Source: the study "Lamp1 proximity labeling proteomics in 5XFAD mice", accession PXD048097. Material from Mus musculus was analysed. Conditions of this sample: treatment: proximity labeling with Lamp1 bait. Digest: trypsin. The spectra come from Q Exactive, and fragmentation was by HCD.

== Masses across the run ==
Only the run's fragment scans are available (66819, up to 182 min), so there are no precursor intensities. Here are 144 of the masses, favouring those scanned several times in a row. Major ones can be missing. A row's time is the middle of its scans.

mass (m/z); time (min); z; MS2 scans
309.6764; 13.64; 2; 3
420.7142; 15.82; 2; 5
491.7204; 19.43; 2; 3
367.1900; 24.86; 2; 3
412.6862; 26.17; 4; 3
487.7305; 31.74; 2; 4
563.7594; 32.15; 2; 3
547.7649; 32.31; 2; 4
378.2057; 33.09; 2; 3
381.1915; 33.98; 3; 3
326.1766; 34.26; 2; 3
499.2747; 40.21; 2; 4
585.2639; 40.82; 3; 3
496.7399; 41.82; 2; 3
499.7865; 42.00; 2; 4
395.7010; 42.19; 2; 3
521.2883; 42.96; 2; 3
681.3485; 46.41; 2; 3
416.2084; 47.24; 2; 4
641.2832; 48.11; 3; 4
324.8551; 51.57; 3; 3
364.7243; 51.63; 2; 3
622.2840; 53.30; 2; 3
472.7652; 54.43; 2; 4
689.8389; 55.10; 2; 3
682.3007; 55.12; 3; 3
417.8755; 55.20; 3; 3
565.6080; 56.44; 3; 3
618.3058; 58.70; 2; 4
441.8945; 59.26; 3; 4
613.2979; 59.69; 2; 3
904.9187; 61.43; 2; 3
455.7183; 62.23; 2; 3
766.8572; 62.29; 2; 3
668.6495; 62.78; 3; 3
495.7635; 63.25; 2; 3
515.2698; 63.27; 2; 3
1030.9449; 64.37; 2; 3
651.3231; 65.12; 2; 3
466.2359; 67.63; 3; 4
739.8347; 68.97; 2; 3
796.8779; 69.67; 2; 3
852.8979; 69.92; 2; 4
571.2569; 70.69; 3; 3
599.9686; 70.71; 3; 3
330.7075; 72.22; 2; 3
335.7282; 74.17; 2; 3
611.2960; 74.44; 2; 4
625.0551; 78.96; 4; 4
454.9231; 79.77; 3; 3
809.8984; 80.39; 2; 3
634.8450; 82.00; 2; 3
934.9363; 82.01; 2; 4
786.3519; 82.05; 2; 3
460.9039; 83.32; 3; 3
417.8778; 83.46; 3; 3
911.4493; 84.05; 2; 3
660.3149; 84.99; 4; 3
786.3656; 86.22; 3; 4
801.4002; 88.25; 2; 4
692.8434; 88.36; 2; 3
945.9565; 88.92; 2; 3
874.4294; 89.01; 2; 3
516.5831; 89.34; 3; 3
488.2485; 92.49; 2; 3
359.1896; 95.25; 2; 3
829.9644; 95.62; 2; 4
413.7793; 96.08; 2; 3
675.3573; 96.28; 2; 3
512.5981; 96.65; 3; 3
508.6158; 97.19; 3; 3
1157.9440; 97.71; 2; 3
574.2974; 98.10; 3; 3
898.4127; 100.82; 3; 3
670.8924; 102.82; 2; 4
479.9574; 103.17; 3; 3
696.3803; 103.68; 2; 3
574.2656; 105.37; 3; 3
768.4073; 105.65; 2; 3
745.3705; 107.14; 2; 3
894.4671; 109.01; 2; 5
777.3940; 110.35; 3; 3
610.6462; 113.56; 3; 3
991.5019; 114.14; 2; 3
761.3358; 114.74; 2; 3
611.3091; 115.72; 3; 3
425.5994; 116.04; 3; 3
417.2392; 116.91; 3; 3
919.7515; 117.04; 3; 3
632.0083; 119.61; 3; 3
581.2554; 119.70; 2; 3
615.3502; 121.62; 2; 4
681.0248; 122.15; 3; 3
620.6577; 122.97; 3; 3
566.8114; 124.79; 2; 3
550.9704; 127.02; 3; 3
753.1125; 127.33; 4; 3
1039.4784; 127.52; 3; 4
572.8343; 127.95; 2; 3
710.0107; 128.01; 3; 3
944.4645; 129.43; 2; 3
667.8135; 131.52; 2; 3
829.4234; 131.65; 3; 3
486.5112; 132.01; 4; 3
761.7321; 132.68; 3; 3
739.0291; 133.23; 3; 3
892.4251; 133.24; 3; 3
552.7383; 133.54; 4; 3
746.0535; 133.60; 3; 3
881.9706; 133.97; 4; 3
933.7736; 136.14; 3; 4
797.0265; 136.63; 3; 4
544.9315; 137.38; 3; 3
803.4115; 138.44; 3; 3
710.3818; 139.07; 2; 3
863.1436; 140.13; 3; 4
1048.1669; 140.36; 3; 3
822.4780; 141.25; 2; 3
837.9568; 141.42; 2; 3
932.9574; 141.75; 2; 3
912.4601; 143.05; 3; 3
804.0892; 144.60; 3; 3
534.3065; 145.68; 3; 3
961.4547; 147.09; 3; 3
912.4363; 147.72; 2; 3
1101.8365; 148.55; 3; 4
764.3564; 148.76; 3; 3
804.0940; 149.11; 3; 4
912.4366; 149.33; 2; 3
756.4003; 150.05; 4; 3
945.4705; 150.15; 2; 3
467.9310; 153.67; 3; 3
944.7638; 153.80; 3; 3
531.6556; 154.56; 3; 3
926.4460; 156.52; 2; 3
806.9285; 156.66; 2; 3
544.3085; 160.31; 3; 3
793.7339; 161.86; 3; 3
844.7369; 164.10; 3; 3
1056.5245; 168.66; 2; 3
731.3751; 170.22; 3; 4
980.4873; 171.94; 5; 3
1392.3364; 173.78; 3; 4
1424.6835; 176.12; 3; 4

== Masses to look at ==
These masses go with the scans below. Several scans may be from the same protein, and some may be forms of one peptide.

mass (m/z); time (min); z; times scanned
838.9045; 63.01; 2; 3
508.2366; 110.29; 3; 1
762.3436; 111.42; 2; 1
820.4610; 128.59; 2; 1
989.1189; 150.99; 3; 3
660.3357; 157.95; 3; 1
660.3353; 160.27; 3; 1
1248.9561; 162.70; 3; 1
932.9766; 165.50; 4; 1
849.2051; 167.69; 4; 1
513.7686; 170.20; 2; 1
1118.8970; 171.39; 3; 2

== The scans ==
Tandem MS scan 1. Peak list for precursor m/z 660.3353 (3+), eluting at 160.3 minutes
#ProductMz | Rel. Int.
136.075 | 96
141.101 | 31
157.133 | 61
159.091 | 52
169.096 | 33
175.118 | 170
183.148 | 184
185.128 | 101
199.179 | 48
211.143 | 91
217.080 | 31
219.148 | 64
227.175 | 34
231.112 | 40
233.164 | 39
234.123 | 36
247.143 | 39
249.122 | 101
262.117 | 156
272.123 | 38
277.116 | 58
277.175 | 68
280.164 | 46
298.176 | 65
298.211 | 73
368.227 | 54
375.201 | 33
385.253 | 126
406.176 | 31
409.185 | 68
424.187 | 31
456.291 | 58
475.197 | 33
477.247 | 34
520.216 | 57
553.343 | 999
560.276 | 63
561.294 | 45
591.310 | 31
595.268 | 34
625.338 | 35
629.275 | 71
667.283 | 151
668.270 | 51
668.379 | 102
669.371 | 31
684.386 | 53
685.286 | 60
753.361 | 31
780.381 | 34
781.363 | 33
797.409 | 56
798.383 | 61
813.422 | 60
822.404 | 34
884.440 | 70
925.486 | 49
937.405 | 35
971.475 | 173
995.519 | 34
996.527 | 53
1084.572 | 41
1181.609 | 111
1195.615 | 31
Interpreted peaks:
y1 175.12
y3 385.25
y4 456.29
y5 553.34
y5(2+) 277.18
y6 668.38
y7 797.41
y8 884.44
y9 971.48
y10 1084.57
y11 1181.61
y11(2+) 591.31
y16(2+) 925.49
b2 277.12
b3 424.19
b5 685.29
b6 798.38
y3-17 368.23
b3-18 406.18
b4-18 520.22
b5-18 667.28
b5-17 668.27
b6-18 780.38
b6-17 781.36
a2 249.12
int(PA-28) 141.10
int(PA) 169.10
int(LP-28) 183.15
int(LP) 211.14
int(SQ(deam)) 217.08
int(FN-28) 234.12
int(FN) 262.12
int(PLS-18) 280.16
int(PLS) 298.18
int(NFL) 375.20
int(FFN) 409.19
int(PLSSQ(deam)D) 629.28
Match: EFFNFLPLSSQ(deam)DPAPIR, probability 0.99

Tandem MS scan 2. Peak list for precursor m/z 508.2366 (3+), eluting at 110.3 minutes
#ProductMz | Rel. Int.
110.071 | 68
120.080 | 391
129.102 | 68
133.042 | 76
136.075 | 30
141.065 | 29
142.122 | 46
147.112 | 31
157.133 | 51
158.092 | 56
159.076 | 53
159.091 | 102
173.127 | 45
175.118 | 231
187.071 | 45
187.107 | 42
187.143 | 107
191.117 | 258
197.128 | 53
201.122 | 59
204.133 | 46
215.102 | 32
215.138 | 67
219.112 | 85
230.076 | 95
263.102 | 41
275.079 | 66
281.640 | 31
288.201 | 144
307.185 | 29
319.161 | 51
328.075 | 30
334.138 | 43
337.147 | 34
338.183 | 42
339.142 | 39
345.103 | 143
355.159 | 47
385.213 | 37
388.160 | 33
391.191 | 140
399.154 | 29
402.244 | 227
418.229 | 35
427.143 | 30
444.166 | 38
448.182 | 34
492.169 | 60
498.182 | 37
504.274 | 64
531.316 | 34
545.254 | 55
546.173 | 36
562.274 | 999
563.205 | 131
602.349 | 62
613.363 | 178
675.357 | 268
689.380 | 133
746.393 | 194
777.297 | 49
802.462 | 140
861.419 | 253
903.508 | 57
Interpreted peaks:
y1 175.12
y2 288.20
y3 402.24
y4 562.27
y4(2+) 281.64
y5 675.36
y5(2+) 338.18
y6 746.39
y7 861.42
b2 219.11
b3 334.14
b4 448.18
b5 563.21
b7 777.30
y1-17 158.09
y3-17 385.21
a2 191.12
int(DA-28) 159.08
int(DA) 187.07
int(DV-28) 187.11
int(DV) 215.10
int(DN) 230.08
int(FD) 263.10
int(C(cam)N) 275.08
int(DND) 345.10
int(LC(cam)N) 388.16
int(FDND) 492.17
imm F 120.08
imm C(cam) 133.04
Match: AFDNDVDALC(cam)NLR, probability 0.99

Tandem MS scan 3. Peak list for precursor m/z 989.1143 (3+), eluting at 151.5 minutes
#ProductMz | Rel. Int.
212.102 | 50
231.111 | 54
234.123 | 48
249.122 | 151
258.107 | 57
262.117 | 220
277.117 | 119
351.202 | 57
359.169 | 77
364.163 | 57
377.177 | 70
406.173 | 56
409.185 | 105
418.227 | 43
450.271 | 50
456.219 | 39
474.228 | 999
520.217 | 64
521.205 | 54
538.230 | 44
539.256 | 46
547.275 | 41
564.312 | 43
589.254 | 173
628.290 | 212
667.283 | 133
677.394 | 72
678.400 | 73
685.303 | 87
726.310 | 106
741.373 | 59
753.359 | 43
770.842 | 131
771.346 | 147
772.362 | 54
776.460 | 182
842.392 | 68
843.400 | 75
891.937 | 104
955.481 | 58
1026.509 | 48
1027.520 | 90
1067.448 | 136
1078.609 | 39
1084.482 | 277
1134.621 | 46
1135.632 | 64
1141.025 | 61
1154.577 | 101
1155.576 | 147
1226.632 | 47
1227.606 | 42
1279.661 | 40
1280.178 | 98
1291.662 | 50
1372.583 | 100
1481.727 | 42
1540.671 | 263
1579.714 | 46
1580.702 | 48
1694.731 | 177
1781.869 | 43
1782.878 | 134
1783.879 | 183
Interpreted peaks:
y3 377.18
y4 474.23
y5 589.25
y6 726.31
y11 1372.58
y13 1540.67
y13(2+) 770.84
y19(2+) 1084.48
y20(2+) 1141.03
b2 277.12
b4 538.23
y3-18 359.17
y4-18 456.22
b3-18 406.17
b4-18 520.22
b4-17 521.21
b5-18 667.28
a2 249.12
int(FN-28) 234.12
int(FN) 262.12
int(FFN) 409.19
int(PLSSQD) 628.29
y13(2+) M+1 771.35
Match: EFFNFLPLSSQDPAPIREC(triox)HDPSDR, probability 0.35 / something else, probability 0.65

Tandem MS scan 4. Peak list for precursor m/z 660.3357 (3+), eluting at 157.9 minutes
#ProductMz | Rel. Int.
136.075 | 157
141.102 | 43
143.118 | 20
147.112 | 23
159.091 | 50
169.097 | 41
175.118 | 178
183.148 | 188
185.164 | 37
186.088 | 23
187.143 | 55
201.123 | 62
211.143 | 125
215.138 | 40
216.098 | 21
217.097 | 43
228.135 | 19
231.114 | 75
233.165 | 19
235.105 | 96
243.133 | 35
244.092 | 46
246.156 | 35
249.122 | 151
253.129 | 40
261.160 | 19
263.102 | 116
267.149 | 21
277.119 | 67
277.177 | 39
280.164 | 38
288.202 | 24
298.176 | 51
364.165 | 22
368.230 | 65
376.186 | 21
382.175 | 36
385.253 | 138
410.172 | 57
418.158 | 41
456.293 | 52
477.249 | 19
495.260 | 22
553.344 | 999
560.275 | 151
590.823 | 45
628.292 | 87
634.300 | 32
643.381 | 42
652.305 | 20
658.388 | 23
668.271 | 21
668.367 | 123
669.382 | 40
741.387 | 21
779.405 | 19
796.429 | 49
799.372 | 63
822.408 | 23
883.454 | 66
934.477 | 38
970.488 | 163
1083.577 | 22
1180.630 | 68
The same precursor as scan 1, but 2 min earlier. A modification may sit on another residue here, which would move the fragments between the two sites. Recurring here: scan 1's b2, y1, y3, y4, y5, y5(2+) and y6.
Interpreted peaks:
y1 175.12
y2 288.20
y3 385.25
y4 456.29
y5 553.34
y5(2+) 277.18
y6 668.37
y7 796.43
y8 883.45
y9 970.49
y10 1083.58
y11 1180.63
y11(2+) 590.82
b2 277.12
b6 799.37
y3-17 368.23
y7-17 779.41
b5-18 668.27
a2 249.12
int(PA-28) 141.10
int(PA) 169.10
int(LP-28) 183.15
int(LS) 201.12
int(LP) 211.14
int(SQ) 216.10
int(FL-28) 233.17
int(FN(deam)-28) 235.11
int(QD) 244.09
int(FL) 261.16
int(FN(deam)) 263.10
int(PLS-18) 280.16
int(PLS) 298.18
int(N(deam)FL) 376.19
int(FFN(deam)) 410.17
int(SSQD) 418.16
int(PLSSQD) 628.29
Match: EFFN(deam)FLPLSSQDPAPIR, probability 0.95

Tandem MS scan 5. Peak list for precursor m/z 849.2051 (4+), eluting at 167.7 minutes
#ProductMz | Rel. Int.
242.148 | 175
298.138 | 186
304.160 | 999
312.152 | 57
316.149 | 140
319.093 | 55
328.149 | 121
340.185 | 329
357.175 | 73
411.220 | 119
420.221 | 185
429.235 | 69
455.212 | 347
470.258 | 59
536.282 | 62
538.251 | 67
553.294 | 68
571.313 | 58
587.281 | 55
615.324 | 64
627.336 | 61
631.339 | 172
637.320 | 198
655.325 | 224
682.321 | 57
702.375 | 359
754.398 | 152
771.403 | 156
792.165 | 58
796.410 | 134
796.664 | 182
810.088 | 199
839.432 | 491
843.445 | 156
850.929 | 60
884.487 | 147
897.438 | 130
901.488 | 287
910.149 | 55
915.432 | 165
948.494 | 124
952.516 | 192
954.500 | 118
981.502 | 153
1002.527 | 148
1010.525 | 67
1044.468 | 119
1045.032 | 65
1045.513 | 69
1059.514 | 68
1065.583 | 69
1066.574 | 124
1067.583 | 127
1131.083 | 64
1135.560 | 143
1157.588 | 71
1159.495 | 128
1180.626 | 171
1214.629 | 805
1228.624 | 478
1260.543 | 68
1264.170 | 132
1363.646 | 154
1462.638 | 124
Interpreted peaks:
y2 304.16
y5 631.34
y6 702.38
y7 839.43
y7(2+) 420.22
y8 952.52
y10 1180.63
y18(2+) 1045.03
y21(2+) 1214.63
y21(3+) 810.09
y22(2+) 1264.17
y7-18(2+) 411.22
y20-17(2+) 1157.59
int(DTV-18) 298.14
int(DTV) 316.15
int(PEL) 340.19
int(LDTV) 429.24
int(PELD) 455.21
int(PELDTV) 655.33
Match: LVPELDTVVPLESSK(me)AYNMLDIIHAVIDER, probability 0.35 / something else, probability 0.65

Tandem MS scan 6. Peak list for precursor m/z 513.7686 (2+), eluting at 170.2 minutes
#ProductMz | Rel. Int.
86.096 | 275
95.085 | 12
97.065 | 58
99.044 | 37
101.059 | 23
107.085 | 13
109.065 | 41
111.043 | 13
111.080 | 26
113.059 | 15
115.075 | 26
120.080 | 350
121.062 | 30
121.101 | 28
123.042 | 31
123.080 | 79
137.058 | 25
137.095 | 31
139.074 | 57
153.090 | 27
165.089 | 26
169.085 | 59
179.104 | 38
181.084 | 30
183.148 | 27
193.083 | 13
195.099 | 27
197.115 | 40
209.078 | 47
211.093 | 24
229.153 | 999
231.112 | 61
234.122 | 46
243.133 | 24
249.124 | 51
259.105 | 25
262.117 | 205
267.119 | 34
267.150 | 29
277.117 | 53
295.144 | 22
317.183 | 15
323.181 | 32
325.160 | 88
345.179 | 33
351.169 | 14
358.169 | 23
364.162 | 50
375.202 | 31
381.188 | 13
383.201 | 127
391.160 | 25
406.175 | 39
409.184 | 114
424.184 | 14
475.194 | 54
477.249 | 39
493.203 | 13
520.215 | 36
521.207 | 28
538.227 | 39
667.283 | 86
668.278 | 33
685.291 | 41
Compared with scan 1, this peptide measures about 952.46 Da lighter. Shared peaks include scan 1's b2, b3 and b5. Moved by the same mass: scan 1's y11 to 229.15 (y2 here).
Interpreted peaks:
y2 229.15
b2 277.12
b3 424.18
b4 538.23
b5 685.29
b2-18 259.11
b3-18 406.18
b4-18 520.22
b5-18 667.28
a2 249.12
int(FN-28) 234.12
int(FN) 262.12
int(FF-28) 267.15
int(FF) 295.14
int(NFL) 375.20
int(FFN) 409.18
imm L/I 86.10
imm F 120.08
Match: EFFNFLPL, probability 0.95

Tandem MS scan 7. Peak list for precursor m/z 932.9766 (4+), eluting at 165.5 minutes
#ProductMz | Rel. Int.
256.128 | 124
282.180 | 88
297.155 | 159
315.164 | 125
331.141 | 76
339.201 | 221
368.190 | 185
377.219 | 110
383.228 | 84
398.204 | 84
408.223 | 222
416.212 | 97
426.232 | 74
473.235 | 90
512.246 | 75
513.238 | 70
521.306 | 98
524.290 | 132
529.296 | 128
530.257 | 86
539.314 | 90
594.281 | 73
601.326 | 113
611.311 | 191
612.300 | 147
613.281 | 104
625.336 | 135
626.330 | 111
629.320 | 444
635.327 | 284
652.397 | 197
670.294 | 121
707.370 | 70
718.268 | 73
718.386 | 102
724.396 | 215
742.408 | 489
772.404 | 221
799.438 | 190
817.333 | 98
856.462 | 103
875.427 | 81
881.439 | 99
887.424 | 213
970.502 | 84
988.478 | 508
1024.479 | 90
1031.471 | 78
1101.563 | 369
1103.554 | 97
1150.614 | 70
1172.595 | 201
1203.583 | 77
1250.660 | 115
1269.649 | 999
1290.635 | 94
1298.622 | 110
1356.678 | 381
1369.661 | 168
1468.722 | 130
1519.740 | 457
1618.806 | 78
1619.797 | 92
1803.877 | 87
Interpreted peaks:
y3 377.22
y4 524.29
y5 625.34
y6 772.40
y7 887.42
y8 988.48
y9 1101.56
y10 1172.60
y11 1269.65
y11(2+) 635.33
y12 1356.68
y13 1519.74
y14 1618.81
y17 1803.88
b3 315.16
b5 473.24
b6 530.26
b7 629.32
b8 742.41
y11-18(2+) 626.33
y31-18(2+) 1619.80
b3-18 297.16
b4-18 368.19
b6-18 512.25
b6-17 513.24
b7-18 611.31
b7-17 612.30
b8-18 724.40
b12-17 1150.61
a7 601.33
int(SPA) 256.13
int(PAL) 282.18
int(IPQ) 339.20
int(PALT) 383.23
int(PQIS) 426.23
int(PQISL) 539.31
int(PQISLI) 652.40
Match: NVTASGVIPQISLIM(ox)GPC(cam)AGGAVYSPALTDFTFMVK, probability 0.99

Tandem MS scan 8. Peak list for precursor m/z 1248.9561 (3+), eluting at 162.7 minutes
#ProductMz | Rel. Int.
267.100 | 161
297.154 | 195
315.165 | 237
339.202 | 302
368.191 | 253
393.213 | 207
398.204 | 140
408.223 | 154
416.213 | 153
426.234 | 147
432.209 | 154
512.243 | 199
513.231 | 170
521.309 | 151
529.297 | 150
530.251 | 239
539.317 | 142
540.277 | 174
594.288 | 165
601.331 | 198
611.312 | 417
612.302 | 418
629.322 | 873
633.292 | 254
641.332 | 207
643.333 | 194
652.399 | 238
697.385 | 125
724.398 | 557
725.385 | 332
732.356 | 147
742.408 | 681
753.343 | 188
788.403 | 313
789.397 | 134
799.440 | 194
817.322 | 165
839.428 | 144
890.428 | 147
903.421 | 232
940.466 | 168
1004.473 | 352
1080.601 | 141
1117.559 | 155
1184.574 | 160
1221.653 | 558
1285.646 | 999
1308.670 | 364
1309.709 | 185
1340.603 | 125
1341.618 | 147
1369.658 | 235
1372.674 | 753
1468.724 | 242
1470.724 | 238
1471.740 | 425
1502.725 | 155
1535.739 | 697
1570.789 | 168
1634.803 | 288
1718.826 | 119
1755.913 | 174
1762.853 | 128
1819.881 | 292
Relative to scan 7, the neutral mass is about 15.97 Da heavier. The peaks in common include that scan's b3, b6, b7 and b8. Moved by the same mass: that scan's y11 to 1285.65, y12 to 1372.67, y13 to 1535.74, y14 to 1634.80, y17 to 1819.88.
Interpreted peaks:
y3 393.21
y4 540.28
y5 641.33
y6 788.40
y7 903.42
y8 1004.47
y9 1117.56
y11 1285.65
y11(2+) 643.33
y12 1372.67
y13 1535.74
y14 1634.80
y16 1762.85
y17 1819.88
b3 315.17
b6 530.25
b7 629.32
b8 742.41
b11 1080.60
y7-64 839.43
y11-64 1221.65
y12-64 1308.67
y13-64 1471.74
b3-18 297.15
b4-18 368.19
b6-18 512.24
b6-17 513.23
b7-18 611.31
b7-17 612.30
b8-18 724.40
b8-17 725.39
a7 601.33
int(IPQ) 339.20
int(PQIS) 426.23
int(PQISL) 539.32
int(PQISLI) 652.40
Match: NVTASGVIPQISLIM(ox)GPC(cam)AGGAVYSPALTDFTFM(ox)VK, probability 0.99

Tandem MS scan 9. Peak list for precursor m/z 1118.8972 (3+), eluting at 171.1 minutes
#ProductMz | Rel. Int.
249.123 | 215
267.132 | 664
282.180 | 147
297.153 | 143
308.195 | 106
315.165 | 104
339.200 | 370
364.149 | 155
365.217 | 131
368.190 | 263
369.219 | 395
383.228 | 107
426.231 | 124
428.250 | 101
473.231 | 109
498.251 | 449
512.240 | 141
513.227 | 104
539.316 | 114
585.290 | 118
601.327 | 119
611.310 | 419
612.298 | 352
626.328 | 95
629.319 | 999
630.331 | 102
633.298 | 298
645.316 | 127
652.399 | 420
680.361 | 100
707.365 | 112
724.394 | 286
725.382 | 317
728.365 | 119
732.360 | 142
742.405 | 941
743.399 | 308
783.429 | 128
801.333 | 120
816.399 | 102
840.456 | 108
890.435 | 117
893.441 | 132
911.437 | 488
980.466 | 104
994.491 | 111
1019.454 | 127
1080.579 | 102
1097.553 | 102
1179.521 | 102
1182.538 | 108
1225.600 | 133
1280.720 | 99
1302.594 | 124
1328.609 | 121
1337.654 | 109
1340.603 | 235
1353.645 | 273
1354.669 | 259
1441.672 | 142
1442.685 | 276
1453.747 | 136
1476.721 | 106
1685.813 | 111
Relative to scan 7, the neutral mass is about 374.21 Da lighter. Recurring here: that scan's b3, b5, b7 and b8.
Interpreted peaks:
y2 267.13
y8 911.44
b3 315.17
b5 473.23
b7 629.32
b8 742.41
b13 1280.72
y2-18 249.12
y8-18 893.44
y9-18 980.47
b3-18 297.15
b4-18 368.19
b6-18 512.24
b6-17 513.23
b7-18 611.31
b7-17 612.30
b8-18 724.39
b8-17 725.38
a7 601.33
int(PAL) 282.18
int(IPQ) 339.20
int(TDF) 364.15
int(PALT) 383.23
int(PQIS) 426.23
int(PALTD) 498.25
int(PQISL) 539.32
int(PALTDF) 645.32
int(PQISLI) 652.40
Match: NVTASGVIPQISLIMGPC(cam)AGGAVYSPALTDFTF, probability 0.60 / something else, probability 0.40

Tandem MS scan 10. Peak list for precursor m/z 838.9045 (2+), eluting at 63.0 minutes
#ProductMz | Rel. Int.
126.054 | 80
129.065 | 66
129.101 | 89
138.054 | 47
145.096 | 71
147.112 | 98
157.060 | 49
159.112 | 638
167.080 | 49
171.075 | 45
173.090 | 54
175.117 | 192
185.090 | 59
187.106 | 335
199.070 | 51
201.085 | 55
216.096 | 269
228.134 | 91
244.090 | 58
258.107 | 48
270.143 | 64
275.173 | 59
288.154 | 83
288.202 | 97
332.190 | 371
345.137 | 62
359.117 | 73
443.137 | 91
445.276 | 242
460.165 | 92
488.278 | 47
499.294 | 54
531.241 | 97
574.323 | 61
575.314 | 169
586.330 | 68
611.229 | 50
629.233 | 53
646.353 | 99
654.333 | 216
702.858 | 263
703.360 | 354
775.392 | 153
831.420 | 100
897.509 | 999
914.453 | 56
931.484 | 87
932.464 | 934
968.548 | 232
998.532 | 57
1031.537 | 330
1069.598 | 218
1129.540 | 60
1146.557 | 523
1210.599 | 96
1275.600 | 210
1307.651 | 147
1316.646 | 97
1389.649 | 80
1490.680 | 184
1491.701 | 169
Interpreted peaks:
y1 147.11
y3 275.17
y4 332.19
y5 445.28
y6 574.32
y7 703.36
y8 831.42
y9 932.46
y10 1031.54
y11 1146.56
y12 1275.60
y13 1389.65
y14 1490.68
b2 187.11
b3 288.15
b5 531.24
y1-18 129.10
y9-18 914.45
y11-17 1129.54
b3-18 270.14
b6-17 629.23
a2 159.11
int(GA) 129.07
int(TN) 216.10
int(LGG) 228.13
int(NE) 244.09
int(QE) 258.11
int(TNE) 345.14
int(NED) 359.12
int(TNED) 460.17
Match: SVTNEDVTQEQ(deam)LGGAK, probability 0.98

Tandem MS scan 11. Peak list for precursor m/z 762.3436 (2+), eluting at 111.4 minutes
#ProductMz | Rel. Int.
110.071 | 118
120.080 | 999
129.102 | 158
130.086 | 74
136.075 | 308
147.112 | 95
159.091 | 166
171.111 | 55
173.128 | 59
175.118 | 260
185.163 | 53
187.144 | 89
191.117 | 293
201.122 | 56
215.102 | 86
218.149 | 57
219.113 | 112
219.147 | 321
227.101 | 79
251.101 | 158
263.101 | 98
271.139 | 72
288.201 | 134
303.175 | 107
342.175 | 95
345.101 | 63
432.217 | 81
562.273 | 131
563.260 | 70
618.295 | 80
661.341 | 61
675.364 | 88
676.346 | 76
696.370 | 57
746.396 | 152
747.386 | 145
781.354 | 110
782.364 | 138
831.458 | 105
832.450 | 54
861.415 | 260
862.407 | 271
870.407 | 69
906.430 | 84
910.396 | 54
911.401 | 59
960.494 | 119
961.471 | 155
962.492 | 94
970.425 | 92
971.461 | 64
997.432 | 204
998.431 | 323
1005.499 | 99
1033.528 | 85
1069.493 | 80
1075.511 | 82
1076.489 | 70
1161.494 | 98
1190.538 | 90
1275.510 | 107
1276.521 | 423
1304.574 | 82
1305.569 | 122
Compared with scan 2, the neutral mass is about 0.98 Da heavier. Shared peaks include scan 2's b2, y1 and y2. Moved by the same mass: scan 2's y4 to 563.26, y5 to 676.35, y6 to 747.39, y7 to 862.41.
Interpreted peaks:
y1 175.12
y2 288.20
y4 563.26
y5 676.35
y6 747.39
y7 862.41
y8 961.47
y9 1076.49
y10 1190.54
y11 1305.57
b2 219.11
a2 191.12
int(DND) 345.10
imm F 120.08
Match: AFDNDVDALC(cam)N(deam)LR, probability 0.75 / AFDN(deam)DVDALC(cam)NLR, probability 0.15
These differ only in where the modification sits.

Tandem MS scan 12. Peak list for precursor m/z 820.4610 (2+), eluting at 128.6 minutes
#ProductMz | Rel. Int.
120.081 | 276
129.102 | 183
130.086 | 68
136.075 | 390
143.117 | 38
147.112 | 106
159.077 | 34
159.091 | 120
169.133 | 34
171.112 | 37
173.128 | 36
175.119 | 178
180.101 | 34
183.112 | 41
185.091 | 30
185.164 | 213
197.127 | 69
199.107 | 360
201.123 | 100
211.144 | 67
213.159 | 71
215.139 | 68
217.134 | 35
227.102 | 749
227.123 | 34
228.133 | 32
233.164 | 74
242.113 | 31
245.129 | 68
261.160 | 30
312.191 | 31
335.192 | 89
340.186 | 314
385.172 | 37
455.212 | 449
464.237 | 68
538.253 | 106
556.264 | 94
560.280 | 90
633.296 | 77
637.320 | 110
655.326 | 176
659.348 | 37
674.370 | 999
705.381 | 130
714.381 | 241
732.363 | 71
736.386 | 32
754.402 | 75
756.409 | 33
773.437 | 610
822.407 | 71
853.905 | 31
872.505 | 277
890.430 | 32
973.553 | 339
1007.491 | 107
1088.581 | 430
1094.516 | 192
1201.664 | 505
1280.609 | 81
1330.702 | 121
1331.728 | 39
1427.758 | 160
Interpreted peaks:
y1 147.11
y4 464.24
y6 674.37
y7 773.44
y8 872.51
y9 973.55
y10 1088.58
y11 1201.66
y12 1330.70
y13 1427.76
y13(2+) 714.38
b2 213.16
y1-18 129.10
y1-17 130.09
y7-17 756.41
y13-18(2+) 705.38
a2 185.16
int(VP-28) 169.13
int(TV-28) 173.13
int(TV-18) 183.11
int(VP) 197.13
int(PE-28) 199.11
int(TV) 201.12
int(PL) 211.14
int(PE) 227.10
int(PEL) 340.19
int(PELD) 455.21
int(PELDTV) 655.33
Match: LVPELDTVVPLE(me)SSK, probability 0.30 / something else, probability 0.70

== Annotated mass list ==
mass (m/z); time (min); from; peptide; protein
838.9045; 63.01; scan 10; SVTNEDVTQEQ(deam)LGGAK; Pccb
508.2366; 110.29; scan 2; AFDNDVDALC(cam)NLR; Pccb
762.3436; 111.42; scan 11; AFDNDVDALC(cam)N(deam)LR (site uncertain); Pccb
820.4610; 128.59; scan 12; LVPELDTVVPLE(me)SSK (only a guess); Pccb, if the peptide is right
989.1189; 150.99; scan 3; EFFNFLPLSSQDPAPIREC(triox)HDPSDR (only a guess); Pccb, if the peptide is right
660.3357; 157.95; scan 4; EFFN(deam)FLPLSSQDPAPIR; Pccb
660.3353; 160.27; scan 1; EFFNFLPLSSQ(deam)DPAPIR; Pccb
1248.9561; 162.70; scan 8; NVTASGVIPQISLIM(ox)GPC(cam)AGGAVYSPALTDFTFM(ox)VK; Pccb
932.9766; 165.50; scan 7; NVTASGVIPQISLIM(ox)GPC(cam)AGGAVYSPALTDFTFMVK; Pccb
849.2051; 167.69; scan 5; LVPELDTVVPLESSK(me)AYNMLDIIHAVIDER (only a guess); Pccb, if the peptide is right
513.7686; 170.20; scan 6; EFFNFLPL; Pccb
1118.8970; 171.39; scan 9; NVTASGVIPQISLIMGPC(cam)AGGAVYSPALTDFTF (uncertain); Pccb, if the peptide is right

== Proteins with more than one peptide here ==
- Scans 1, 2, 4, 6, 7, 8, 10 and 11: 5 peptides of Propionyl-CoA carboxylase beta chain, mitochondrial (Pccb, Q99MN9). These scans cover residues 185-220, 235-250 and 262-291 of its 541 residues. Scans 3, 5, 9 and 12 may belong here too.